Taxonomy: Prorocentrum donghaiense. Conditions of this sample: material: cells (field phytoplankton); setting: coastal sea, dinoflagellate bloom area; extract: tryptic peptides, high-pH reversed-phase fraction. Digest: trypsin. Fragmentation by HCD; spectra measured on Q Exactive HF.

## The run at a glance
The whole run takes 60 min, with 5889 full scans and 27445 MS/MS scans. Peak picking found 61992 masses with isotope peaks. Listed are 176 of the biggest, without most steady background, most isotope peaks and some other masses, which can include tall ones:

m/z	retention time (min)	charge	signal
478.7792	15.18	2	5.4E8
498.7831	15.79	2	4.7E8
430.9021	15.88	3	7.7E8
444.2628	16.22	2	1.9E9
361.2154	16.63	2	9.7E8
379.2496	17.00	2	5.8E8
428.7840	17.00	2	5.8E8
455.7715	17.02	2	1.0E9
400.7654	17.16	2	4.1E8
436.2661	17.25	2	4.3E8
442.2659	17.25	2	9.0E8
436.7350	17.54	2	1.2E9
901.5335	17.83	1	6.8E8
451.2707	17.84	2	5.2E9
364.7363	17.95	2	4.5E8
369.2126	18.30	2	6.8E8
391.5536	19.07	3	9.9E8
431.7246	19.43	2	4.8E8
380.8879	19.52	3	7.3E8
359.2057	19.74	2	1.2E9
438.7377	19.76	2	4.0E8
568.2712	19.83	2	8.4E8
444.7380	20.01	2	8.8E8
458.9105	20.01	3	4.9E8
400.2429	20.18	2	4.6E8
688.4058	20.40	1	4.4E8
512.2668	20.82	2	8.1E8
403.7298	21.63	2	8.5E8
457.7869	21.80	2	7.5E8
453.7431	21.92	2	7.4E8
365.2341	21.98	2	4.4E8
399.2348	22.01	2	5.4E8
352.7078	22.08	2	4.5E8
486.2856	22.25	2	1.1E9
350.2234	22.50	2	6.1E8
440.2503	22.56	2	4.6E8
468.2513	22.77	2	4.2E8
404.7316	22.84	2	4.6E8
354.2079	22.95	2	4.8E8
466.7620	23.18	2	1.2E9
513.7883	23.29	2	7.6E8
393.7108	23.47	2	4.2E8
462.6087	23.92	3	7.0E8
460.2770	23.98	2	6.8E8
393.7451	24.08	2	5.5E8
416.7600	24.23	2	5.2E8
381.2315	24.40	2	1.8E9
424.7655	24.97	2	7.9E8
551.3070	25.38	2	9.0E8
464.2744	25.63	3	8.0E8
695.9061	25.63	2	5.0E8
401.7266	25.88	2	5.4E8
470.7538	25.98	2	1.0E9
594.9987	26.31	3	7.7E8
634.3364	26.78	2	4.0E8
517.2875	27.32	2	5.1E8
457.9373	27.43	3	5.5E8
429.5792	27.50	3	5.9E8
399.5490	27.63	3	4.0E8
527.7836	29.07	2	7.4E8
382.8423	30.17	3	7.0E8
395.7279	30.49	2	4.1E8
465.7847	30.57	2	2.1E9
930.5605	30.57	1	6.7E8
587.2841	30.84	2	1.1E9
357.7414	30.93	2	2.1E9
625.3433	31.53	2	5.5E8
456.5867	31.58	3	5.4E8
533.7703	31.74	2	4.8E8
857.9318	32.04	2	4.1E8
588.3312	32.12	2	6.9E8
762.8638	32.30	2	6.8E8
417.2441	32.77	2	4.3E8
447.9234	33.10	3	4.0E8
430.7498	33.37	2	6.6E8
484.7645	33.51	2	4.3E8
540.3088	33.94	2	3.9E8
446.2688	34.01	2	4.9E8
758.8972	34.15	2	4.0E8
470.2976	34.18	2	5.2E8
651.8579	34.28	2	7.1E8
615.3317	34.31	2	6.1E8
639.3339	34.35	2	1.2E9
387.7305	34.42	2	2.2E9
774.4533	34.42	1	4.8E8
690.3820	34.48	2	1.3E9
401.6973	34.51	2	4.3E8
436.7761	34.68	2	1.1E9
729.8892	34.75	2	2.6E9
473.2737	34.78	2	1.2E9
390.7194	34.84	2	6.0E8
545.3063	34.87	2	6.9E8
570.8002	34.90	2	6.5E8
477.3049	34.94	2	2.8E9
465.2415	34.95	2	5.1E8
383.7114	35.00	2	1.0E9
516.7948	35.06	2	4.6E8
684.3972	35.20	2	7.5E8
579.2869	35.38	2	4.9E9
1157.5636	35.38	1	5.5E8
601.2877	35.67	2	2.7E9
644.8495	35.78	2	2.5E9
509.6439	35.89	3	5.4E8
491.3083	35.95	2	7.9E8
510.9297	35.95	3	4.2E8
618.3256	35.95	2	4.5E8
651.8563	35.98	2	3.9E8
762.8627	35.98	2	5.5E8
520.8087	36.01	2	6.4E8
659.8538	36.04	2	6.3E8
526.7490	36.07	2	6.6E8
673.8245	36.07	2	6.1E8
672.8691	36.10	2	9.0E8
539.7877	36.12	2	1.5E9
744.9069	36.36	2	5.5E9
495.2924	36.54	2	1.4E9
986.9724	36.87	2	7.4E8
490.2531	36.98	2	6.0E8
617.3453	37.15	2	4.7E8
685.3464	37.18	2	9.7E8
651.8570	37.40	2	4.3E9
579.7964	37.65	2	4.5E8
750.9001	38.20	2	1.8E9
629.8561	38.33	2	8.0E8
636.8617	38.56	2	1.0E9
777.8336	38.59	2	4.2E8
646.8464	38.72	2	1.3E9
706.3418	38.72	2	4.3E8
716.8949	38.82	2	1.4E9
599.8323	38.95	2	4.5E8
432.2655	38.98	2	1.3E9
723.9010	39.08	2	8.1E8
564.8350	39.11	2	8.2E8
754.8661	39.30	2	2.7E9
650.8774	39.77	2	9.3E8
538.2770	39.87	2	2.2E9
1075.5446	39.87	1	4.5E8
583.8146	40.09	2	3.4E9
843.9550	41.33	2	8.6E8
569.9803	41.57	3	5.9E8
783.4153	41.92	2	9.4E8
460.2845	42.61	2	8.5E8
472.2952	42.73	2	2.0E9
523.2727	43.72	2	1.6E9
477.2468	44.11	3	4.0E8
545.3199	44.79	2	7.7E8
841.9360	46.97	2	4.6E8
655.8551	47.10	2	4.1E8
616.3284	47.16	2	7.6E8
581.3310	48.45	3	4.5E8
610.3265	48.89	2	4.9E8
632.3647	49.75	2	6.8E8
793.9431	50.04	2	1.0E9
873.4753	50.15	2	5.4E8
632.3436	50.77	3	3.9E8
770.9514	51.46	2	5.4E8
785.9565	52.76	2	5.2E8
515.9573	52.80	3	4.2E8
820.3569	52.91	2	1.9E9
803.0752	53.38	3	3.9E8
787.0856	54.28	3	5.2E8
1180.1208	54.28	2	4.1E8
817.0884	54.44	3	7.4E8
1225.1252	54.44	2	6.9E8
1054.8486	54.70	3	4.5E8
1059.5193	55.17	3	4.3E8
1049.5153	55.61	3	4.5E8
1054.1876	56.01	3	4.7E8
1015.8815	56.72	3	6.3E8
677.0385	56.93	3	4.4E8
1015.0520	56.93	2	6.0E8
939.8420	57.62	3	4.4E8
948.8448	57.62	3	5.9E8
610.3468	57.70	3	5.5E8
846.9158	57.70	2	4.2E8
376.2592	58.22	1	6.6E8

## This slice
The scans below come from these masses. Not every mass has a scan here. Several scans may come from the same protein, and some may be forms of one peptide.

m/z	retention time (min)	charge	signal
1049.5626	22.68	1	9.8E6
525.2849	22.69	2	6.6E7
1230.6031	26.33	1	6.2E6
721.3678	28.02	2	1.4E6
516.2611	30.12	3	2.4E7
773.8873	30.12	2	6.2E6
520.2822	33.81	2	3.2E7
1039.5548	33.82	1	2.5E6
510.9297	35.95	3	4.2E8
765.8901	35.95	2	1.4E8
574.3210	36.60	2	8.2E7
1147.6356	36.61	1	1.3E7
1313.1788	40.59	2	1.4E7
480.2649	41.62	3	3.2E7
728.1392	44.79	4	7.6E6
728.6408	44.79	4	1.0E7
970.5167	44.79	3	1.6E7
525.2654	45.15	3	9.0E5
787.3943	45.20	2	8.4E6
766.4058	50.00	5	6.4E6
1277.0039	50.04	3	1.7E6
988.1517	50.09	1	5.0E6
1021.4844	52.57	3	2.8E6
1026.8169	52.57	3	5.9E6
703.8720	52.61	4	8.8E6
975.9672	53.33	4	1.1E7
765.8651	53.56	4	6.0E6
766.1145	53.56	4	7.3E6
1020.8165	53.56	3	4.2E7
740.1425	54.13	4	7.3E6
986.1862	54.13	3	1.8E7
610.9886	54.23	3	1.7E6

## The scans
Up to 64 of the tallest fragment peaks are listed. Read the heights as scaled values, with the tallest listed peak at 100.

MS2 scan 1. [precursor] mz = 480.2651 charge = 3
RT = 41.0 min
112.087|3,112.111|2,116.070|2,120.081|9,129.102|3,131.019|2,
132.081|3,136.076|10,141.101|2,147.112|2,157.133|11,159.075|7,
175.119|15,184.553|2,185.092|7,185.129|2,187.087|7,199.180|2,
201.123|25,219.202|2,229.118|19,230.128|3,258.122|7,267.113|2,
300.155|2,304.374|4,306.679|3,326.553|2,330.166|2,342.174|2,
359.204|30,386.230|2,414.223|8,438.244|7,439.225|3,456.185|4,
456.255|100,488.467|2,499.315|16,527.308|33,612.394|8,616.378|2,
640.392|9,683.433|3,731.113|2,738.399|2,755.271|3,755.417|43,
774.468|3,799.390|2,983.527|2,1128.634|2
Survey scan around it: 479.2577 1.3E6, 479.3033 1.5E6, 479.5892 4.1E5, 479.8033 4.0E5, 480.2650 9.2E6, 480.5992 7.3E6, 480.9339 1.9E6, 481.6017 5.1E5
Explained peaks: {"y4": 456.255, "b6": 755.417, "b4": 527.308, "y3": 359.204, "int. LD-CO": 201.123, "int. LD": 229.118, "a4": 499.315, "y1": 175.119, "b5": 640.392, "b3": 414.223, "a5": 612.394, "y4-H2O": 438.244, "int. PS": 185.092, "int. AW": 258.122, "y4-NH3": 439.225, "R-NH3 immonium": 112.087, "int. AW-CO": 230.128, "a3": 386.230, "b8": 983.527, "y7": 799.390, "y3-NH3": 342.174}
Candidate: RAWILDLDPPSR [0.99]
Protein: Uncharacterized protein (PCOR1329_LOCUS42221, A0ABN9TTK7, Prorocentrum cordatum)

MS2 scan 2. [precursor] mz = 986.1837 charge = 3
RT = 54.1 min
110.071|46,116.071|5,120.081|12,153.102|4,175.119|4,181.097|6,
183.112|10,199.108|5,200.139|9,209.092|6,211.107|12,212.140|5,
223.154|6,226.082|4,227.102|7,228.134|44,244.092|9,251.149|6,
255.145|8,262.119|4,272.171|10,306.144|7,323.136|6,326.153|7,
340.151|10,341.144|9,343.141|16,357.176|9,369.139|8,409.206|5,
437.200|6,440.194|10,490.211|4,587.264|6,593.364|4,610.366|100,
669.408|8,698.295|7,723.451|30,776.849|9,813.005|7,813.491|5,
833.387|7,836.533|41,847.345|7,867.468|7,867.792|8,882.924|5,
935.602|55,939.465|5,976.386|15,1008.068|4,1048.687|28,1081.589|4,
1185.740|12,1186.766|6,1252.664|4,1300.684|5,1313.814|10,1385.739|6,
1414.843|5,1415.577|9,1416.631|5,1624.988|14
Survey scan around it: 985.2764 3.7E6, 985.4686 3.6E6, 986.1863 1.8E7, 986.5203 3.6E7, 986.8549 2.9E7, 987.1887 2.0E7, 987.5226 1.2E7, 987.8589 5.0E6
Explained peaks: {"y6": 610.366, "y9": 935.602, "H immonium": 110.071, "b2": 228.134, "y8": 836.533, "y7": 723.451, "y10": 1048.687, "int. PMN": 343.141, "y16": 1624.988, "F immonium": 120.081, "b2-NH3": 211.107, "y11": 1185.740, "int. PPMN": 440.194, "b3-NH3": 340.151, "y13": 1313.814, "y2": 272.171, "b3": 357.176, "int. NEP": 341.144, "int. NE": 244.092, "a2": 200.139, "y2-NH3": 255.145, "int. EP": 227.102, "int. PPM": 326.153, "int. HL": 251.149, "int. NEP-H2O": 323.136, "int. PPMNF": 587.264, "b4-NH3": 437.200, "int. HL-CO": 223.154, "int. EP-H2O": 209.092, "int. EP-CO": 199.108, "y24^2+": 1300.684, "y14": 1414.843, "int. PMNF": 490.211, "y1": 175.119, "int. NE-H2O": 226.082, "int. NF": 262.119}
Candidate: LNEPPMNFMEEPLTGAHLVLIPAGLPR [0.99]
Protein: a variant or close relative of malate dehydrogenase (PCOR1329_LOCUS72542, A0ABN9X511, Prorocentrum cordatum)

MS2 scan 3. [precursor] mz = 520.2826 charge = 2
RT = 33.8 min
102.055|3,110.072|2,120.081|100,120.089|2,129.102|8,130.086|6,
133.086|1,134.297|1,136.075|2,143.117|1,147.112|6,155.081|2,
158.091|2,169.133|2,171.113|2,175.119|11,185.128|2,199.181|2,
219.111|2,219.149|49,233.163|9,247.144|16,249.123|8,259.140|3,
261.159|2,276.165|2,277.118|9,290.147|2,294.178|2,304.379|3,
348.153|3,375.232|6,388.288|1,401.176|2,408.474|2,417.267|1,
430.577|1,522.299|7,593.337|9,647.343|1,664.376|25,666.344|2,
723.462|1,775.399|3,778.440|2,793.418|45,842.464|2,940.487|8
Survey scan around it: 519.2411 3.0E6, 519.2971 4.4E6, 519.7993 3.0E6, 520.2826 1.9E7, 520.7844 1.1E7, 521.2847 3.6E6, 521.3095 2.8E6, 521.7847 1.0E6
Explained peaks: {"F immonium": 120.081, "a2": 219.149, "y7": 793.418, "y6": 664.376, "b2": 247.144, "y1": 175.119, "y5": 593.337, "int. FE": 277.118, "y8": 940.487, "int. FE-CO": 249.123, "y4": 522.299, "y3": 375.232, "int. FEA": 348.153, "y2-NH3": 259.140, "y7-H2O": 775.399, "E immonium": 102.055, "y2": 276.165, "int. AAF": 290.147, "int. AF": 219.111, "y1-NH3": 158.091, "y6-NH3": 647.343}
Candidate: VFEAAFVTR [0.99]
Protein: Thioredoxin domain-containing protein (PCOR1329_LOCUS47459, A0ABN9UCW4, Prorocentrum cordatum)

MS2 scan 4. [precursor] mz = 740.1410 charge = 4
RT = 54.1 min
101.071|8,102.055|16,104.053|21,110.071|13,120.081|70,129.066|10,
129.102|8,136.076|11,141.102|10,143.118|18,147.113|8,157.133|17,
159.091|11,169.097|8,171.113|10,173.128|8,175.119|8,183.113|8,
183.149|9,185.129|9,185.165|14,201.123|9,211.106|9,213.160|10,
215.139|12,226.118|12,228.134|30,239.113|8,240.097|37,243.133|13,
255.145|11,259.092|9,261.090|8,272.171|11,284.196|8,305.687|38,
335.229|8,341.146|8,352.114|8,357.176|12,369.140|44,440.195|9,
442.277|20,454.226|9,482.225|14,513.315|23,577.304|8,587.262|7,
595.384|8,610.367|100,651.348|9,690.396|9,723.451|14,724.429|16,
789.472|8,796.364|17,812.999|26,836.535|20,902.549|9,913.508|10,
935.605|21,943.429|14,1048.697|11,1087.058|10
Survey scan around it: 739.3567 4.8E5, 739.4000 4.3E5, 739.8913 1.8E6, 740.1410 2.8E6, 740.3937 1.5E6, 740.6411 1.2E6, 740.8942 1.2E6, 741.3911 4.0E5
Explained peaks: {"y6": 610.367, "F immonium": 120.081, "y6^2+": 305.687, "b2": 228.134, "y16^2+": 812.999, "y5": 513.315, "M immonium": 104.053, "y9": 935.605, "y4": 442.277, "y8": 836.535, "int. GL-CO": 143.118, "b7": 796.364, "E immonium": 102.055, "b8": 943.429, "y7": 723.451, "int. LV-CO": 185.165, "H immonium": 110.071, "int. LT": 215.139, "b3": 357.176, "int. PAG": 226.118, "y2-NH3": 255.145, "y2": 272.171, "int. GA": 129.066, "int. GL": 171.113, "int. LV": 213.160, "int. PA-CO": 141.102, "int. PPMN": 440.195, "b4": 454.226, "int. EE": 259.092, "b2-NH3": 211.106, "int. ME": 261.090, "int. PA": 169.097, "int. GA-CO": 101.071, "int. NEP": 341.146, "y1": 175.119, "int. PPMNF": 587.262}
Candidate: LNEPPMNFMEEPLTGAHLVLIPAGLPR with an M+1 precursor [0.99]
Protein: a variant or close relative of malate dehydrogenase (PCOR1329_LOCUS72542, A0ABN9X511, Prorocentrum cordatum)

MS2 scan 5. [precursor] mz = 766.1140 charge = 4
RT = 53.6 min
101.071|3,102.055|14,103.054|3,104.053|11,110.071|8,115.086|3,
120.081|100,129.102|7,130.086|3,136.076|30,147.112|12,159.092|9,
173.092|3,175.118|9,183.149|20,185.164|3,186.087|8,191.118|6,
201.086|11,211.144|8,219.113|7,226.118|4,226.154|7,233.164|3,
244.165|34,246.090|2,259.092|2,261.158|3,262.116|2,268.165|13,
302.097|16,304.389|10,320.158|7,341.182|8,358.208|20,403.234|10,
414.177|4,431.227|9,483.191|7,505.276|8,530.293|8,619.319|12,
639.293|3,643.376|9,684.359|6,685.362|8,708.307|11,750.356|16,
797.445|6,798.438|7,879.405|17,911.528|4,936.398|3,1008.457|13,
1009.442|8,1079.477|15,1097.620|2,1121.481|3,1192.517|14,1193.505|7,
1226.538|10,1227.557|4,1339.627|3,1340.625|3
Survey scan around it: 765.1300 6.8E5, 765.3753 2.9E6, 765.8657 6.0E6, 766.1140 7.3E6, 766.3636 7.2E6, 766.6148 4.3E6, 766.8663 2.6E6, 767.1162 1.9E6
Explained peaks: {"F immonium": 120.081, "y2": 244.165, "Y immonium": 136.076, "int. PI-CO": 183.149, "y3": 358.208, "y7": 879.405, "y6": 750.356, "y9": 1079.477, "b13": 1192.517, "E immonium": 102.055, "int. PIG": 268.165, "y8": 1008.457, "y1": 147.112, "y5": 619.319, "int. AE": 201.086, "b8": 708.307, "M immonium": 104.053, "y10": 1226.538, "int. PIGY": 431.227, "int. PIGYVL": 643.376, "int. GQ": 186.087, "y4": 505.276, "H immonium": 110.071, "y3-NH3": 341.182, "int. PI": 211.144, "int. PIGYV": 530.293, "int. GYV": 320.158, "b5": 483.191, "int. FA": 219.113, "y1-H2O": 129.102, "y2-H2O": 226.154, "int. FA-CO": 191.118, "int. PGA": 226.118, "int. PMGQ": 414.177, "int. LF-CO": 233.164, "b12": 1121.481, "y11 13C": 1340.625, "Q immonium": 101.071, "b10": 936.398, "y11": 1339.627, "int. AE-CO": 173.092, "y1-NH3": 130.086, "int. LF": 261.158, "int. EE": 259.092, "int. MN": 246.090, "int. NF": 262.116}
Candidate: SNSGHPGAPMGQAPIGYVLFAEEMNFNPK with an M+1 precursor [0.99]
Protein: transketolase (PCOR1329_LOCUS21698, A0ABN9RKV8, Prorocentrum cordatum)

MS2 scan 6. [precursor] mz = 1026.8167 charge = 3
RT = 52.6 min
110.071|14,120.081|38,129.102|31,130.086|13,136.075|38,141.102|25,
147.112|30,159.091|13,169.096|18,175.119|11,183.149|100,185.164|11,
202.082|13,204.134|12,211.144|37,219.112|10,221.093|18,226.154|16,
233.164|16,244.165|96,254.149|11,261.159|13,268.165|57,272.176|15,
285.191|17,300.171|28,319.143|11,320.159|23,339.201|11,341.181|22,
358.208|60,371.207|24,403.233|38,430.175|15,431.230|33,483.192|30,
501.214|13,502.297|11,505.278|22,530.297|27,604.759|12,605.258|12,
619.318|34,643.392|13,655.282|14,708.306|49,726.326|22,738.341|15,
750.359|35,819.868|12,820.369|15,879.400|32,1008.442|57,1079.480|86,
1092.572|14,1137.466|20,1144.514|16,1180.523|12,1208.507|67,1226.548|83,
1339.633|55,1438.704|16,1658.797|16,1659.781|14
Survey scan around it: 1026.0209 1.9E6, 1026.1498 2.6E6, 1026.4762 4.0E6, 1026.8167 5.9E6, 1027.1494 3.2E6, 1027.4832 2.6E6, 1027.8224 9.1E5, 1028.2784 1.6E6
Explained peaks: {"int. PI-CO": 183.149, "y2": 244.165, "y9": 1079.480, "y10": 1226.548, "b13": 1208.507, "y3": 358.208, "int. PIG": 268.165, "y8": 1008.442, "y11": 1339.633, "b8": 708.306, "Y immonium": 136.075, "F immonium": 120.081, "int. PI": 211.144, "y6": 750.359, "y5": 619.318, "int. PIGY": 431.230, "y7": 879.400, "y1-H2O": 129.102, "b5": 483.192, "y1": 147.112, "int. PIGYV": 530.297, "int. AP-CO": 141.102, "int. GYV": 320.159, "y4": 505.278, "y3-NH3": 341.181, "b12": 1137.466, "int. AP": 169.096, "int. GY": 221.093, "y2-H2O": 226.154, "y14": 1658.797, "b13-CH4SO": 1144.514, "y12": 1438.704, "int. LF-CO": 233.164, "int. PM(ox)GQ": 430.175, "b17^2+ 13C": 820.369, "b16^2+": 738.341, "H immonium": 110.071, "b2": 202.082, "int. PM(ox)GQA": 501.214, "int. LF": 261.159, "y1-NH3": 130.086, "b13^2+ 13C": 605.258, "b13^2+": 604.759, "b17^2+": 819.868, "int. APIG": 339.201, "int. FA": 219.112}
Candidate: SNSGHPGAPM(ox)GQAPIGYVLFAEEMNFNPK with an M+2 precursor [0.90]; alternatively SNSGHPGAP(ox)MGQAPIGYVLFAEEMNFNPK with an M+2 precursor [0.05]
The peaks do not settle the modification site.
Protein: transketolase (PCOR1329_LOCUS21698, A0ABN9RKV8, Prorocentrum cordatum)

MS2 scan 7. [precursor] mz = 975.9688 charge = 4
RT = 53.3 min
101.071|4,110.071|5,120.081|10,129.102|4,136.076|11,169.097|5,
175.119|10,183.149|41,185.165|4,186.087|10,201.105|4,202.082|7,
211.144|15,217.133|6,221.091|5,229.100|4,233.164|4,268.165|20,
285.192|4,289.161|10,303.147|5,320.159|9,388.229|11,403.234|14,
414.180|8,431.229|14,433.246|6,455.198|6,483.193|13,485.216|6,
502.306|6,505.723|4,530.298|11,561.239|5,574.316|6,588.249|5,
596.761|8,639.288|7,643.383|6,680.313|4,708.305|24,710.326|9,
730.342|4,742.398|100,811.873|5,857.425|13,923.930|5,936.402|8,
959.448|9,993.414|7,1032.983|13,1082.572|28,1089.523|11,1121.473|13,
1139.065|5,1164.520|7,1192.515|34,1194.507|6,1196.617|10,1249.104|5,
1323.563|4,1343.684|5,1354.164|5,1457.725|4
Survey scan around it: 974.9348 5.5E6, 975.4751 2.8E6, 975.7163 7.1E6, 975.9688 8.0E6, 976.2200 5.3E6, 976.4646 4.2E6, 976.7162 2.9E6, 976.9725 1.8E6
Explained peaks: {"y6": 742.398, "int. PI-CO": 183.149, "b13": 1192.515, "y9": 1082.572, "b8": 708.305, "int. PIG": 268.165, "int. PI": 211.144, "int. PIGY": 431.229, "b5": 483.193, "y17^2+": 1032.983, "b12": 1121.473, "y7": 857.425, "int. PIGYV": 530.298, "y3": 388.229, "Y immonium": 136.076, "y18^2+": 1089.523, "int. GQ": 186.087, "y2": 289.161, "F immonium": 120.081, "y10": 1196.617, "y1": 175.119, "y16^2+": 959.448, "int. GYV": 320.159, "b10": 936.402, "int. PMGQ": 414.180, "b13^2+": 596.761, "b2": 202.082, "a13": 1164.520, "b11": 993.414, "int. PIGYVL": 643.383, "int. PMGQA": 485.216, "a5": 455.198, "int. IGYV": 433.246, "y21^2+": 1249.104, "H immonium": 110.071, "int. AP": 169.097, "y19^2+": 1139.065, "b13-NH3^2+": 588.249, "y15^2+": 923.930, "y11": 1343.684, "int. GY": 221.091, "y23^2+": 1354.164, "b12^2+": 561.239, "b17^2+": 811.873, "b16^2+": 730.342, "y12": 1457.725, "Q immonium": 101.071, "a8": 680.313, "int. PM": 229.100, "int. PM-CO": 201.105}
Candidate: SNSGHPGAPMGQAPIGYVLFAEEMNFNPKDPAWVNR with an M+2 precursor [0.99]
Protein: transketolase (PCOR1329_LOCUS21698, A0ABN9RKV8, Prorocentrum cordatum)

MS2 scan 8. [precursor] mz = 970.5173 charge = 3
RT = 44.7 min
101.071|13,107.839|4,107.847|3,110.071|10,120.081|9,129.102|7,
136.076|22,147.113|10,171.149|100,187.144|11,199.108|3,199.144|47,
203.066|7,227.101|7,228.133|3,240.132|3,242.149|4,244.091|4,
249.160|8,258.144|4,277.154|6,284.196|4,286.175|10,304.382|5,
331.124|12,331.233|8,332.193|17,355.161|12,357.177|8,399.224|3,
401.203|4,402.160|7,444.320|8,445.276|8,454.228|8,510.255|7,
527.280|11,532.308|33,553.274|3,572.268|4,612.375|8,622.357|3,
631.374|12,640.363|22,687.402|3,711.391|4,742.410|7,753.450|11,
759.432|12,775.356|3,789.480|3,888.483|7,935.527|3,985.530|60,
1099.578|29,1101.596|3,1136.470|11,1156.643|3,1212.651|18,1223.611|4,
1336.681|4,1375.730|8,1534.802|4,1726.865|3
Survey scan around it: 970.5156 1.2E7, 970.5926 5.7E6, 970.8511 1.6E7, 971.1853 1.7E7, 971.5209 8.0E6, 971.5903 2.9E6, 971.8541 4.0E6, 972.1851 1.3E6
Explained peaks: {"a2": 171.149, "y9": 985.530, "b2": 199.144, "y5": 532.308, "y10": 1099.578, "Y immonium": 136.076, "y11": 1212.651, "y3": 332.193, "Q immonium": 101.071, "int. PEQ": 355.161, "y6": 631.374, "y7": 759.432, "int. SDQ": 331.124, "H immonium": 110.071, "y1": 147.113, "b3": 286.175, "y4": 445.276, "int. EQV": 357.177, "int. LNPE": 454.228, "int. LY-CO": 249.160, "y12": 1375.730, "y7-NH3": 742.410, "int. SDQA": 402.160, "y8": 888.483, "int. SD": 203.066, "y1-H2O": 129.102, "int. PE": 227.101, "int. LY": 277.154, "int. AGL": 242.149, "b15": 1534.802, "y2-NH3": 258.144, "b4": 401.203, "int. GLL": 284.196, "int. DQ": 244.091, "b11-H2O": 1101.596, "int. NL": 228.133, "int. PE-CO": 199.108}
Candidate: VVSDQAGLLVHTSNLYLNPEQVSLGQK [0.99]
Protein: Acetylornithine transaminase (PCOR1329_LOCUS79499, A0ABN9XTD4, Prorocentrum cordatum)

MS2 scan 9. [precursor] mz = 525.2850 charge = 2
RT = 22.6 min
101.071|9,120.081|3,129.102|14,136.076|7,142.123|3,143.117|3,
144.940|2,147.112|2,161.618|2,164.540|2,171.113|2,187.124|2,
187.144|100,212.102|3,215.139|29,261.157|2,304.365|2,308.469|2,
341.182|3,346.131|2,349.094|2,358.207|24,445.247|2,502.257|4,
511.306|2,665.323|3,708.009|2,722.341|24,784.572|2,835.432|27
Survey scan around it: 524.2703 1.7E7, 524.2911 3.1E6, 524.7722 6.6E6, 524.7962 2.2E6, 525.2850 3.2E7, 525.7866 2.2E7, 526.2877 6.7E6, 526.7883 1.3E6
Explained peaks: {"a2": 187.144, "b2": 215.139, "y8": 835.432, "y3": 358.207, "y7": 722.341, "y1-H2O": 129.102, "Y immonium": 136.076, "y5": 502.257, "y6": 665.323, "int. IG-CO": 143.117, "int. PN": 212.102, "y3-NH3": 341.182, "y2": 261.157, "y4": 445.247, "int. IG": 171.113, "y1": 147.112}
Candidate: TIIGYGSPNK [0.99]
Protein: transketolase (PCOR1329_LOCUS21698, A0ABN9RKV8, Prorocentrum cordatum)

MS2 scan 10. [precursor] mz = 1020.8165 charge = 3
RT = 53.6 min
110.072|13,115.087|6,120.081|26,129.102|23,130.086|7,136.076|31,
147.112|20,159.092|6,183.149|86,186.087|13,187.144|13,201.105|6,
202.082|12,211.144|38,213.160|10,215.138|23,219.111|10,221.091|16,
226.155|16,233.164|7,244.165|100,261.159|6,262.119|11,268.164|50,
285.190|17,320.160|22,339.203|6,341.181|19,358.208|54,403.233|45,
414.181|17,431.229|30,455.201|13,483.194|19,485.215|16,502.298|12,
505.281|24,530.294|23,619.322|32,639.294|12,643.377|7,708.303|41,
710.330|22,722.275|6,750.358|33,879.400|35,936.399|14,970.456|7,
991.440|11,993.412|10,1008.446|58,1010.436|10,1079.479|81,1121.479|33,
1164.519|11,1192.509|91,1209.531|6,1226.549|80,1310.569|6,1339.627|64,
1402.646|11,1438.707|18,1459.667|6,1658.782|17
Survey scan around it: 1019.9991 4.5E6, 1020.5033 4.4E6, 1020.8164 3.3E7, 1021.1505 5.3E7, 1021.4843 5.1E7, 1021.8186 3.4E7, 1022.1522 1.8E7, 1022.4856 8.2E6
Explained peaks: {"y2": 244.165, "b13": 1192.509, "int. PI-CO": 183.149, "y9": 1079.479, "y10": 1226.549, "y11": 1339.627, "y8": 1008.446, "y3": 358.208, "int. PIG": 268.164, "b8": 708.303, "int. PI": 211.144, "y7": 879.400, "b12": 1121.479, "y6": 750.358, "y5": 619.322, "Y immonium": 136.076, "int. PIGY": 431.229, "F immonium": 120.081, "y4": 505.281, "y1-H2O": 129.102, "int. PIGYV": 530.294, "int. GYV": 320.160, "y1": 147.112, "y3-NH3": 341.181, "b5": 483.194, "y12": 1438.707, "y14": 1658.782, "int. PMGQ": 414.181, "int. PMGQA": 485.215, "y2-H2O": 226.155, "int. GY": 221.091, "b10": 936.399, "int. GQ": 186.087, "H immonium": 110.072, "a5": 455.201, "b2": 202.082, "b15": 1402.646, "a13": 1164.519, "int. NF": 262.119, "b11": 993.412, "int. VL": 213.160, "int. FA": 219.111, "int. LF-CO": 233.164, "int. PIGYVL": 643.377, "y1-NH3": 130.086, "int. LF": 261.159, "y10-NH3": 1209.531, "b16": 1459.667, "int. APIG": 339.203}
Candidate: SNSGHPGAPMGQAPIGYVLFAEEMNFNPK [0.99]
Protein: transketolase (PCOR1329_LOCUS21698, A0ABN9RKV8, Prorocentrum cordatum)

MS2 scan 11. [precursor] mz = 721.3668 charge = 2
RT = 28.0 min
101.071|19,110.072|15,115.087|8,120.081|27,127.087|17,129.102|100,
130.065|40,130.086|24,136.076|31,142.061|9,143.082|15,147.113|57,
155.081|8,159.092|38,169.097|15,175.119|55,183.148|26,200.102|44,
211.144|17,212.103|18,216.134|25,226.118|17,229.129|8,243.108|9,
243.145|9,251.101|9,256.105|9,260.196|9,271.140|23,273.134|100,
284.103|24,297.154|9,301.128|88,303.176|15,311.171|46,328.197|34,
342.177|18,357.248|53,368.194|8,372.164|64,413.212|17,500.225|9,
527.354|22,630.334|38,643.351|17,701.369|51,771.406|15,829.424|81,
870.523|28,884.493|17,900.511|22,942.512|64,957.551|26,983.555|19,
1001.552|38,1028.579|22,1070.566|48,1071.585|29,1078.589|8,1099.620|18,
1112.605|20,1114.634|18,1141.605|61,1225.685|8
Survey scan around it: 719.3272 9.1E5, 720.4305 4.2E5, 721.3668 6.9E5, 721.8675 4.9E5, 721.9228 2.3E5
Explained peaks: {"a2": 273.134, "b2": 301.128, "y9": 829.424, "b3": 372.164, "y10": 942.512, "y12": 1141.605, "y8": 701.369, "y11": 1070.566, "int. AAG": 200.102, "y7": 630.334, "W immonium": 159.092, "b2-NH3": 284.103, "int. QAA": 271.140, "Q immonium": 101.071, "y3": 303.176, "b4": 500.225, "y2-NH3": 229.129}
Candidate: NWAQIQAGQAAGGR(me) [0.75]; alternatively none of these [0.25]
Protein: Uncharacterized protein (PCOR1329_LOCUS25302, A0ABN9S082, Prorocentrum cordatum), if the peptide is right

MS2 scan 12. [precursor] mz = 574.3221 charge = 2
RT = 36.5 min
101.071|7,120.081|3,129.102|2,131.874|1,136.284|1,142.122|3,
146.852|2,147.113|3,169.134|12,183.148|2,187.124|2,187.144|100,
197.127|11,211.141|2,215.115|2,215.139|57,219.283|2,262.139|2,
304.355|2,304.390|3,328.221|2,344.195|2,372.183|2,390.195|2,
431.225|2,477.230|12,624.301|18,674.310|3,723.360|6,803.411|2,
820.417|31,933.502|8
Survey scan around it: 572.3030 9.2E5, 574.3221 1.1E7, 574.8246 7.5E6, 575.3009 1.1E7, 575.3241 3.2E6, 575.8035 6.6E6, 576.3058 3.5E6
Explained peaks: {"a2": 187.144, "b2": 215.139, "y7": 820.417, "y5": 624.301, "y4": 477.230, "b2-H2O": 197.127, "y8": 933.502, "Q immonium": 101.071, "y6": 723.360, "y1": 147.113, "F immonium": 120.081, "int. PVFSQD": 674.310, "int. PVF": 344.195, "y1-H2O": 129.102, "int. LP-CO": 183.148, "y3-H2O": 372.183, "y3": 390.195, "y2": 262.139, "int. PVFS": 431.225, "int. LP": 211.141, "b3": 328.221}
Candidate: TILPVFSQDK [0.99]
Protein: malate dehydrogenase (PCOR1329_LOCUS72542, A0ABN9X511, Prorocentrum cordatum)

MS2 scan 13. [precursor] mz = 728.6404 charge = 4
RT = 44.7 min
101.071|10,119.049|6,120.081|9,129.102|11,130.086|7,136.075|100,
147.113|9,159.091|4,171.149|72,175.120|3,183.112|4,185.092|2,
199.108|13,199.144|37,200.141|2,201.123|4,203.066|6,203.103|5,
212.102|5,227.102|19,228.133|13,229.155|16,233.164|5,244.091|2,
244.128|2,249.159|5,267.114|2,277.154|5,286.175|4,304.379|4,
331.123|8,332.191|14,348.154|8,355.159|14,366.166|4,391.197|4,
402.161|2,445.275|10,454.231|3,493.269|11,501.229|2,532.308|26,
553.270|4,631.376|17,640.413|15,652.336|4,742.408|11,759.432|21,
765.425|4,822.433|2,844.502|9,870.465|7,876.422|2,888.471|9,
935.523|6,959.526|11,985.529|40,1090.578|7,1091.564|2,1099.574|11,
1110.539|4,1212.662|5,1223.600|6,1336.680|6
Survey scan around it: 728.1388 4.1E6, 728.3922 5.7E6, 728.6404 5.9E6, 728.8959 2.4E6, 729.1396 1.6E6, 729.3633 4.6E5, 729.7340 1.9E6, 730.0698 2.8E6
Explained peaks: {"Y immonium": 136.075, "a2": 171.149, "y9": 985.529, "b2": 199.144, "y5": 532.308, "y7": 759.432, "int. PE": 227.102, "y6": 631.376, "y3": 332.191, "int. PEQ": 355.159, "int. NL": 228.133, "int. PE-CO": 199.108, "y9^2+": 493.269, "y10": 1099.574, "y1-H2O": 129.102, "y7-NH3": 742.408, "y4": 445.275, "Q immonium": 101.071, "y8": 888.471, "y1": 147.113, "int. SDQ": 331.123, "y1-NH3": 130.086, "y8-H2O": 870.465, "int. SD": 203.066, "int. LY-CO": 249.159, "int. NP": 212.102, "int. LY": 277.154, "y11": 1212.662, "int. NLY": 391.197, "int. SL-H2O": 183.112, "int. SL": 201.123, "b3": 286.175, "int. LNPE": 454.231, "int. DQ": 244.091, "int. SDQA": 402.161}
Candidate: VVSDQAGLLVHTSNLYLNPEQVSLGQK with an M+2 precursor [0.85]; alternatively none of these [0.15]
Protein: Acetylornithine transaminase (PCOR1329_LOCUS79499, A0ABN9XTD4, Prorocentrum cordatum)

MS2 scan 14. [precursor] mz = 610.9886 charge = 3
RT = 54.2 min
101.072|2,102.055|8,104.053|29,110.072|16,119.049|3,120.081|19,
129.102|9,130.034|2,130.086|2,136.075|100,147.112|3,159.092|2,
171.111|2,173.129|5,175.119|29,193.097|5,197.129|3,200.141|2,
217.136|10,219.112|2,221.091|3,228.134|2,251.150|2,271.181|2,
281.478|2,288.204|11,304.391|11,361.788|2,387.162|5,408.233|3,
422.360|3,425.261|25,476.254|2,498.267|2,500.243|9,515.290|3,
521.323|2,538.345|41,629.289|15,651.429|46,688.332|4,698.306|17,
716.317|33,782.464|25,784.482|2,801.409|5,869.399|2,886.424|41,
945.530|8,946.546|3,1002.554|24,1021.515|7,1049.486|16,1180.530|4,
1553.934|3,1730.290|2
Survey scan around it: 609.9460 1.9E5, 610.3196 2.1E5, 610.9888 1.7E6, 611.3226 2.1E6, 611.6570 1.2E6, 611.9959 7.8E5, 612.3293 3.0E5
Explained peaks: {"Y immonium": 136.075, "y5": 651.429, "b8": 886.424, "y4": 538.345, "b6": 716.317, "M immonium": 104.053, "y1": 175.119, "y6": 782.464, "y3": 425.261, "y8": 1002.554, "b6-H2O": 698.306, "b9": 1049.486, "H immonium": 110.072, "b5": 629.289, "y2": 288.204, "b4": 500.243, "E immonium": 102.055, "y7": 945.530, "int. GY-CO": 193.097, "b3": 387.162, "b10": 1180.530, "int. GY": 221.091, "y3-NH3": 408.233, "int. LH": 251.150, "y4-NH3": 521.323, "b8-NH3": 869.399, "int. LG": 171.111}
Candidate: RDDLESLGYMLLHLR [0.99]
Protein: Casein kinase I (PCOR1329_LOCUS84647, A0ABN9YFV6, Prorocentrum cordatum)

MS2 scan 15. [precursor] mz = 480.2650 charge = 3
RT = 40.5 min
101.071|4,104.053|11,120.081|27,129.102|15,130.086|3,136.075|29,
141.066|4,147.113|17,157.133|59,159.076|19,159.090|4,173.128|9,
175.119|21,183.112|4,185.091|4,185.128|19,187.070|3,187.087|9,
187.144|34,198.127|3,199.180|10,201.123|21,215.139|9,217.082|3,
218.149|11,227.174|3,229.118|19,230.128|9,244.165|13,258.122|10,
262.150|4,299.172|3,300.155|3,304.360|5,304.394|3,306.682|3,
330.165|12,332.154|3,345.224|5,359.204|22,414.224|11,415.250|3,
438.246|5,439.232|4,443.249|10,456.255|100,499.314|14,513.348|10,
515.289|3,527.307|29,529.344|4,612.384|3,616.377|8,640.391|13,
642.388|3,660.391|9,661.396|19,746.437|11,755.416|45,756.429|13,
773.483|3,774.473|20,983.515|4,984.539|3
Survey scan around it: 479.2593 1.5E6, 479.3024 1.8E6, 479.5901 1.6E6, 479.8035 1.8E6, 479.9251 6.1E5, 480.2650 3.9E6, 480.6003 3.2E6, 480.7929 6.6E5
Same precursor as scan 1. Recurring here: that scan's b3, b4, b5, b6, y1, y3 and y4.
Explained peaks: {"y4": 456.255, "b6": 755.416, "b4": 527.307, "y3": 359.204, "y1": 175.119, "a4": 499.314, "b5": 640.391, "b3": 414.224, "y4-H2O": 438.246, "y4-NH3": 439.232, "W immonium": 159.090, "y2": 262.150}
Candidate: RAWILDLDPPSR [0.99]
Protein: Uncharacterized protein (PCOR1329_LOCUS42221, A0ABN9TTK7, Prorocentrum cordatum)

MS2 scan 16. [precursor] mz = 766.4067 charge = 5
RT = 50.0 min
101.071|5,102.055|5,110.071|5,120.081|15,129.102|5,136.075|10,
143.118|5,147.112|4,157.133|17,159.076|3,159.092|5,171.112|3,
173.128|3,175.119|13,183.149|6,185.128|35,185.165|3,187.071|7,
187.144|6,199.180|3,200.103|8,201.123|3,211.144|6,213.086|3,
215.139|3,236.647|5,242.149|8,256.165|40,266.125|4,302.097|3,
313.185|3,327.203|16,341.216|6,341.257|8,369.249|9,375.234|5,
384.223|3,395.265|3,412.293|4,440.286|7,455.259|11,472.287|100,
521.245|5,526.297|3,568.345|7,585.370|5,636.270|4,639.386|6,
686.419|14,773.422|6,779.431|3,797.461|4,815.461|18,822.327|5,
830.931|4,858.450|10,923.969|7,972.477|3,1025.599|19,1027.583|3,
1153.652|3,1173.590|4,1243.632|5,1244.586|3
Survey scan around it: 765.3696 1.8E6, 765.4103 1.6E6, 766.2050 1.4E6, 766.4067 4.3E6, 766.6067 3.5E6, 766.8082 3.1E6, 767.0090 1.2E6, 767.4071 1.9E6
Explained peaks: {"y4": 472.287, "b3": 256.165, "b2": 185.128, "y9": 1025.599, "y7": 815.461, "a2": 157.133, "int. AALA": 327.203, "F immonium": 120.081, "y6": 686.419, "y1": 175.119, "y4-NH3": 455.259, "b4": 369.249, "a4": 341.257, "int. AQ": 200.103, "b5": 440.286, "int. GE": 187.071, "y17^2+": 923.969, "b6": 568.345, "int. PI-CO": 183.149, "int. TI-CO": 187.144, "b7": 639.386, "int. PI": 211.144, "y14^2+": 773.422, "int. IAVG": 341.216, "y4^2+": 236.647, "y3": 375.234, "H immonium": 110.071, "int. AV-CO": 143.118, "E immonium": 102.055, "y5": 585.370, "Q immonium": 101.071, "a5": 412.293, "int. HQ": 266.125, "y15^2+": 830.931, "int. LAQ": 313.185, "y10": 1153.652, "int. ALAQ": 384.223, "int. TI": 215.139, "int. VT": 201.123, "int. GT": 159.076, "int. AV": 171.112, "int. GED": 302.097, "int. VT-CO": 173.128}
Candidate: LAALAQAGTIFVTTHDSIAVGEDGPTHQPIETIPSLR with an M+1 precursor [0.99]
Protein: transketolase (PCOR1329_LOCUS21698, A0ABN9RKV8, Prorocentrum cordatum)

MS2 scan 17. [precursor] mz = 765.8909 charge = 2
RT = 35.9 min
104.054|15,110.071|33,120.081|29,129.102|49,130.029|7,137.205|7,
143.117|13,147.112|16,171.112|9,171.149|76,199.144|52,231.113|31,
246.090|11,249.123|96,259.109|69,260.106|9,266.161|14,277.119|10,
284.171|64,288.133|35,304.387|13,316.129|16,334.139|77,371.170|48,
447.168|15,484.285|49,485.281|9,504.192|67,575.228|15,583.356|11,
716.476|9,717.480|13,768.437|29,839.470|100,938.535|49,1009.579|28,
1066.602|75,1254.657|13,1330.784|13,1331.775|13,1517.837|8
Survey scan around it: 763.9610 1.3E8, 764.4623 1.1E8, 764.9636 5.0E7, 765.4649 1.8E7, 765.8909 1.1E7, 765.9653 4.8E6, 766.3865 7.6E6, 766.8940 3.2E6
Explained peaks: {"y8": 839.470, "a2": 249.123, "b3": 334.139, "y11": 1066.602, "b2-H2O": 259.109, "b5-H2O": 504.192, "y2": 284.171, "y1-H2O": 129.102, "y9": 938.535, "y4": 484.285, "H immonium": 110.071, "F immonium": 120.081, "y7": 768.437, "y10": 1009.579, "y1": 147.112, "b3-H2O": 316.129, "b6-H2O": 575.228, "b4-H2O": 447.168, "M immonium": 104.054, "y2-H2O": 266.161, "int. AV-CO": 143.117, "y13": 1254.657, "y5": 583.356, "int. GMG": 246.090, "b2": 277.119, "int. AV": 171.112, "int. MGA": 260.106}
Candidate: EFGMGAVANAVSLHK [0.99]
Protein: a variant or close relative of transketolase (PCOR1329_LOCUS21698, A0ABN9RKV8, Prorocentrum cordatum)

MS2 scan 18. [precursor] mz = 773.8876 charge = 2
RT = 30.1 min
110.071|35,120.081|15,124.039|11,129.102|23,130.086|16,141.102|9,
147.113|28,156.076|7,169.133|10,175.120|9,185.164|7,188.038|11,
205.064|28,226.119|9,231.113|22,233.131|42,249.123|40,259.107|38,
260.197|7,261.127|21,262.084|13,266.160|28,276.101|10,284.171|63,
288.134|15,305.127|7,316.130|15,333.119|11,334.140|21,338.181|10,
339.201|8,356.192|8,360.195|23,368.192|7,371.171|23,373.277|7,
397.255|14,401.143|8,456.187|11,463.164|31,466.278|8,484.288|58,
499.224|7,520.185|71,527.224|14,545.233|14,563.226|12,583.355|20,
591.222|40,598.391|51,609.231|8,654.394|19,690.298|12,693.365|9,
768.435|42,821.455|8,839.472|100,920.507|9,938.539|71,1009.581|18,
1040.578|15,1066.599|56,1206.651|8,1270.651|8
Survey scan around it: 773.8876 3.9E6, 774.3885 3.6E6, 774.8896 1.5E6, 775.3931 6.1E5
Against scan 17, the neutral mass is about 15.99 Da heavier. The peaks in common include that scan's y2, y4, y5, y7, y8, y9, y10 and y11. Moved by the same mass: scan 17's y13 to 1270.651.
Explained peaks: {"y8": 839.472, "y9": 938.539, "b5-H2O": 520.185, "y2": 284.171, "y4": 484.288, "y11": 1066.599, "y7": 768.435, "a2": 249.123, "b6-H2O": 591.222, "b2-H2O": 259.107, "H immonium": 110.071, "b4-H2O": 463.164, "y2-H2O": 266.160, "int. GM(ox)": 205.064, "y1": 147.113, "y1-H2O": 129.102, "b3": 334.140, "y5": 583.355, "y6": 654.394, "y10": 1009.581, "y1-NH3": 130.086, "F immonium": 120.081, "b3-H2O": 316.130, "b6-CH4SO": 545.233, "y3": 397.255, "int. GM(ox)G": 262.084, "int. M(ox)GA": 276.101, "int. SLH": 338.181, "b6": 609.231, "int. AVAN": 356.192, "y13-CH4SO": 1206.651, "y13": 1270.651, "y4-H2O": 466.278, "y8-H2O": 821.455}
Candidate: EFGM(ox)GAVANAVSLHK [0.99]
Protein: a variant or close relative of transketolase (PCOR1329_LOCUS21698, A0ABN9RKV8, Prorocentrum cordatum)

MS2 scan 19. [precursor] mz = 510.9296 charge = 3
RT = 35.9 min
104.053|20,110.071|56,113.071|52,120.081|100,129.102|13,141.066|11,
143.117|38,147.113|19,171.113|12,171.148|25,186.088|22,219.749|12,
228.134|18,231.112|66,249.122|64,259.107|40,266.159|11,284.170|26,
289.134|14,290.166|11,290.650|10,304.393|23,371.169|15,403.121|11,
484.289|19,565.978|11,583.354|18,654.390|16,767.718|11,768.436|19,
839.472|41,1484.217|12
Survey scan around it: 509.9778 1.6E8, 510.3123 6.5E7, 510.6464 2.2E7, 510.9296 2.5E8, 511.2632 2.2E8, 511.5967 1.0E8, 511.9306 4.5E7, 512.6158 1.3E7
The same neutral mass as scan 17, in a different charge state and at about the same time. The peaks in common include scan 17's y1, y2, y4, y5, y7 and y8.
Explained peaks: {"F immonium": 120.081, "a2": 249.122, "H immonium": 110.071, "y8": 839.472, "b2-H2O": 259.107, "int. AV-CO": 143.117, "y2": 284.170, "int. AN": 186.088, "M immonium": 104.053, "y1": 147.113, "y7": 768.436, "y4": 484.289, "int. GAV": 228.134, "y5": 583.354, "y6": 654.390, "y1-H2O": 129.102, "int. AV": 171.113, "y2-H2O": 266.159}
Candidate: EFGMGAVANAVSLHK [0.99]
Protein: a variant or close relative of transketolase (PCOR1329_LOCUS21698, A0ABN9RKV8, Prorocentrum cordatum)

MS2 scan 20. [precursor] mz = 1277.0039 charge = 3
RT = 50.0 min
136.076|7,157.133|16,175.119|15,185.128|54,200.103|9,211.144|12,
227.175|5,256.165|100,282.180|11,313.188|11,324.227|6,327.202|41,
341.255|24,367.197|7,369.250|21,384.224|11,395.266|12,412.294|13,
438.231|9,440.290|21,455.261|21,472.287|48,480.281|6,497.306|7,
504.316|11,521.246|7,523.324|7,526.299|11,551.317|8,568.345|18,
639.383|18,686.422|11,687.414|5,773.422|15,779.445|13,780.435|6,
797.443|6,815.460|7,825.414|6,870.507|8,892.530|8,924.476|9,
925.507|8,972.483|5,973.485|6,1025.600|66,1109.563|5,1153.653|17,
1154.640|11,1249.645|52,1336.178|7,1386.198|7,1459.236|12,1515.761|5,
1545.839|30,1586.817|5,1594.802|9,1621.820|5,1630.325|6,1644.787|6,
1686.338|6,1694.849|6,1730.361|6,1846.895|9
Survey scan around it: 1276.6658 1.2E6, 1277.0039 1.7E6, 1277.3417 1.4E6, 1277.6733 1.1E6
Explained peaks: {"b3": 256.165, "y9": 1025.600, "b2": 185.128, "y4": 472.287, "int. AALA": 327.202, "y14": 1545.839, "a4": 341.255, "b5": 440.290, "b4": 369.250, "y4-NH3": 455.261, "b7": 639.383, "b6": 568.345, "y10": 1153.653, "a2": 157.133, "y14^2+": 773.422, "y1": 175.119, "a5": 412.294, "b9-H2O": 779.445, "int. PI": 211.144, "y27^2+": 1459.236, "y6": 686.422, "int. ALAQ": 384.224, "int. LAQ": 313.188, "int. AQ": 200.103, "y30^2+": 1594.802, "b6-NH3": 551.317, "b10-H2O": 892.530, "y7": 815.460, "y25^2+": 1336.178, "b9": 797.443, "b9-NH3": 780.435, "y18^2+": 973.485, "y31^2+": 1630.325, "y28^2+": 1515.761, "b32^2+": 1621.820}
Candidate: LAALAQAGTIFVTTHDSIAVGEDGPTHQPIETIPSLR with an M+2 precursor [0.99]
Protein: transketolase (PCOR1329_LOCUS21698, A0ABN9RKV8, Prorocentrum cordatum)

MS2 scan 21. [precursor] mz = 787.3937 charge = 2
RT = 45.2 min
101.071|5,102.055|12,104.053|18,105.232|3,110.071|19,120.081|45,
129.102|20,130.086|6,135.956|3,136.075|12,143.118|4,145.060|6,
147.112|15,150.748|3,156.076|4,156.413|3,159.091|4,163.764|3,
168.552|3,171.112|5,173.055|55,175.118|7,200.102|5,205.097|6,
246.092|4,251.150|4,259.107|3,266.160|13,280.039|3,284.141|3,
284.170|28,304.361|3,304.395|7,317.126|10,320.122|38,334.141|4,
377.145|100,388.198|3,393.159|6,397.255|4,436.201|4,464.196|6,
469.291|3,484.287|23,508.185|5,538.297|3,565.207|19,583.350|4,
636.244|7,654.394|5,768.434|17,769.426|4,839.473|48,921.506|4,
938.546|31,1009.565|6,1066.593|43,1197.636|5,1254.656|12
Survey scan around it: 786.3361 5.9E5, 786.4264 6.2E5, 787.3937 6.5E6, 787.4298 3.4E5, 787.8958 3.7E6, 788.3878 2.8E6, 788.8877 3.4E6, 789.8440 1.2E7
Compared with scan 17, this peptide measures about 43.01 Da heavier. Shared peaks include scan 17's y4, y5, y7, y8, y9, y10, y11 and y13. Shifted by that mass: scan 17's b2 to 320.122, b3 to 377.145.
Explained peaks: {"b3": 377.145, "b1": 173.055, "y8": 839.473, "F immonium": 120.081, "y11": 1066.593, "b2": 320.122, "y9": 938.546, "y2": 284.170, "y4": 484.287, "y1-H2O": 129.102, "H immonium": 110.071, "b5": 565.207, "M immonium": 104.053, "y7": 768.434, "y1": 147.112, "y2-H2O": 266.160, "E immonium": 102.055, "y13": 1254.656, "int. GMGA": 317.126, "b6": 636.244, "y10": 1009.565, "a1": 145.060, "y1-NH3": 130.086, "int. FGMG": 393.159, "int. FG": 205.097, "int. AV": 171.112, "y6": 654.394, "y12": 1197.636, "b4": 508.185, "int. AV-CO": 143.118, "int. GMG": 246.092, "y9-NH3": 921.506, "int. LH": 251.150, "y5": 583.350, "y3": 397.255}
Candidate: (carb)-EFGMGAVANAVSLHK [0.90]
Protein: a variant or close relative of transketolase (PCOR1329_LOCUS21698, A0ABN9RKV8, Prorocentrum cordatum)

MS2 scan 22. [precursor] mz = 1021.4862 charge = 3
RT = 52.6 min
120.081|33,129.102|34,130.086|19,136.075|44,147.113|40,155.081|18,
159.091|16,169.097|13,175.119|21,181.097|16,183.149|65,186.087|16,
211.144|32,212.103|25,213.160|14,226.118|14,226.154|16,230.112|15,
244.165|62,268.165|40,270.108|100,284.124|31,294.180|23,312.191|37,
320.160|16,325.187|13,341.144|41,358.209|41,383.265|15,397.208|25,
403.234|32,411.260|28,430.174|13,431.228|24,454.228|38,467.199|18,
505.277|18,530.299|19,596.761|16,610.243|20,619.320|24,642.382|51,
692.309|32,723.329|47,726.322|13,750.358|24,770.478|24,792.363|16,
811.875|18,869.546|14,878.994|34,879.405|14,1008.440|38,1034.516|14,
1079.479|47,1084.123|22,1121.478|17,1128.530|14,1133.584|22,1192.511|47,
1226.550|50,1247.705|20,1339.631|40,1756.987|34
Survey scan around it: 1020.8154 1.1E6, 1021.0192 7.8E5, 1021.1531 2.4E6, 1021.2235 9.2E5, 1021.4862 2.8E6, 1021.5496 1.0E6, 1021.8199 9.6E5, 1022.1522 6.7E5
Explained peaks: {"y2": 244.165, "y10": 1226.550, "y9": 1079.479, "b13": 1192.511, "Y immonium": 136.075, "y3": 358.209, "y11": 1339.631, "y1": 147.113, "int. PIG": 268.165, "y8": 1008.440, "y1-H2O": 129.102, "F immonium": 120.081, "int. PIGY": 431.228, "y6": 750.358, "y5": 619.320, "int. PIGYV": 530.299, "y1-NH3": 130.086, "y4": 505.277, "b17^2+": 811.875, "b12": 1121.478, "b13^2+": 596.761, "y2-H2O": 226.154, "int. GYV": 320.160, "y20^2+": 1128.530, "int. PGA": 226.118, "y7": 879.405, "y18^2+": 1034.516}
Candidate: SNSGHPGAPMGQAPIGYVLFAEEMNFNPK with an M+2 precursor [0.99]
Protein: transketolase (PCOR1329_LOCUS21698, A0ABN9RKV8, Prorocentrum cordatum)

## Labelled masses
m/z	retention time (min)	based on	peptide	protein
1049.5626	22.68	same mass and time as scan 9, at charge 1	TIIGYGSPNK	transketolase (A0ABN9RKV8)
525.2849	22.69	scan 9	TIIGYGSPNK	transketolase (A0ABN9RKV8)
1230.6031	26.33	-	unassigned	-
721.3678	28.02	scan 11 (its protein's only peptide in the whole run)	NWAQIQAGQAAGGR(me) (uncertain)	Uncharacterized protein (A0ABN9S082), if the peptide is right (rests on one peptide)
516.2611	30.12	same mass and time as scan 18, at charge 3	EFGM(ox)GAVANAVSLHK	a variant or close relative of transketolase (A0ABN9RKV8)
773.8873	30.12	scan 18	EFGM(ox)GAVANAVSLHK	a variant or close relative of transketolase (A0ABN9RKV8)
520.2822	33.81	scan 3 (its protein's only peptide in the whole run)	VFEAAFVTR	Thioredoxin domain-containing protein (A0ABN9UCW4) (rests on one peptide)
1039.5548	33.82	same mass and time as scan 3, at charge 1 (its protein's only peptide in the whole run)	VFEAAFVTR	Thioredoxin domain-containing protein (A0ABN9UCW4) (rests on one peptide)
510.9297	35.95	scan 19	EFGMGAVANAVSLHK	a variant or close relative of transketolase (A0ABN9RKV8)
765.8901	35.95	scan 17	EFGMGAVANAVSLHK	a variant or close relative of transketolase (A0ABN9RKV8)
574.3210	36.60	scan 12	TILPVFSQDK	malate dehydrogenase (A0ABN9X511)
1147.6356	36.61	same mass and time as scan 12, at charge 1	TILPVFSQDK	malate dehydrogenase (A0ABN9X511)
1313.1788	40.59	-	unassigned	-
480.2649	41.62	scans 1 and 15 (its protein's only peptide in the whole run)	RAWILDLDPPSR	Uncharacterized protein (A0ABN9TTK7) (rests on one peptide)
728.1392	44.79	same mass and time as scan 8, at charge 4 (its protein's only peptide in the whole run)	VVSDQAGLLVHTSNLYLNPEQVSLGQK	Acetylornithine transaminase (A0ABN9XTD4) (rests on one peptide)
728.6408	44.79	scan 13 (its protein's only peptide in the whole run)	VVSDQAGLLVHTSNLYLNPEQVSLGQK with an M+2 precursor	Acetylornithine transaminase (A0ABN9XTD4) (rests on one peptide)
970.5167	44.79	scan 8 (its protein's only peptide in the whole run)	VVSDQAGLLVHTSNLYLNPEQVSLGQK	Acetylornithine transaminase (A0ABN9XTD4) (rests on one peptide)
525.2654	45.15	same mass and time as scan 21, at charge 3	(carb)-EFGMGAVANAVSLHK	a variant or close relative of transketolase (A0ABN9RKV8)
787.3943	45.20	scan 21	(carb)-EFGMGAVANAVSLHK	a variant or close relative of transketolase (A0ABN9RKV8)
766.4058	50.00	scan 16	LAALAQAGTIFVTTHDSIAVGEDGPTHQPIETIPSLR with an M+1 precursor	transketolase (A0ABN9RKV8)
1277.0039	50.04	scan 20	LAALAQAGTIFVTTHDSIAVGEDGPTHQPIETIPSLR with an M+2 precursor	transketolase (A0ABN9RKV8)
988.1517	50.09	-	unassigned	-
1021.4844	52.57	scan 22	SNSGHPGAPMGQAPIGYVLFAEEMNFNPK with an M+2 precursor	transketolase (A0ABN9RKV8)
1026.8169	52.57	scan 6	SNSGHPGAPM(ox)GQAPIGYVLFAEEMNFNPK with an M+2 precursor (site uncertain)	transketolase (A0ABN9RKV8)
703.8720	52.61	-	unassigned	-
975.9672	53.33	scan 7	SNSGHPGAPMGQAPIGYVLFAEEMNFNPKDPAWVNR with an M+2 precursor	transketolase (A0ABN9RKV8)
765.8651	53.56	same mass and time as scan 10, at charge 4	SNSGHPGAPMGQAPIGYVLFAEEMNFNPK	transketolase (A0ABN9RKV8)
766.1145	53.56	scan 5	SNSGHPGAPMGQAPIGYVLFAEEMNFNPK with an M+1 precursor	transketolase (A0ABN9RKV8)
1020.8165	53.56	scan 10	SNSGHPGAPMGQAPIGYVLFAEEMNFNPK	transketolase (A0ABN9RKV8)
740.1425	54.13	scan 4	LNEPPMNFMEEPLTGAHLVLIPAGLPR with an M+1 precursor	a variant or close relative of malate dehydrogenase (A0ABN9X511)
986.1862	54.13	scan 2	LNEPPMNFMEEPLTGAHLVLIPAGLPR	a variant or close relative of malate dehydrogenase (A0ABN9X511)
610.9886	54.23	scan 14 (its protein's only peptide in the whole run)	RDDLESLGYMLLHLR	Casein kinase I (A0ABN9YFV6) (rests on one peptide)

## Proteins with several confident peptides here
- Scans 2, 4 and 12: 2 peptides of malate dehydrogenase (PCOR1329_LOCUS72542, A0ABN9X511, Prorocentrum cordatum) or of its close relatives.
- Scans 5, 6, 7, 9, 10, 16, 17, 18, 19, 20, 21 and 22: 5 peptides of transketolase (PCOR1329_LOCUS21698, A0ABN9RKV8, Prorocentrum cordatum) or of its close relatives.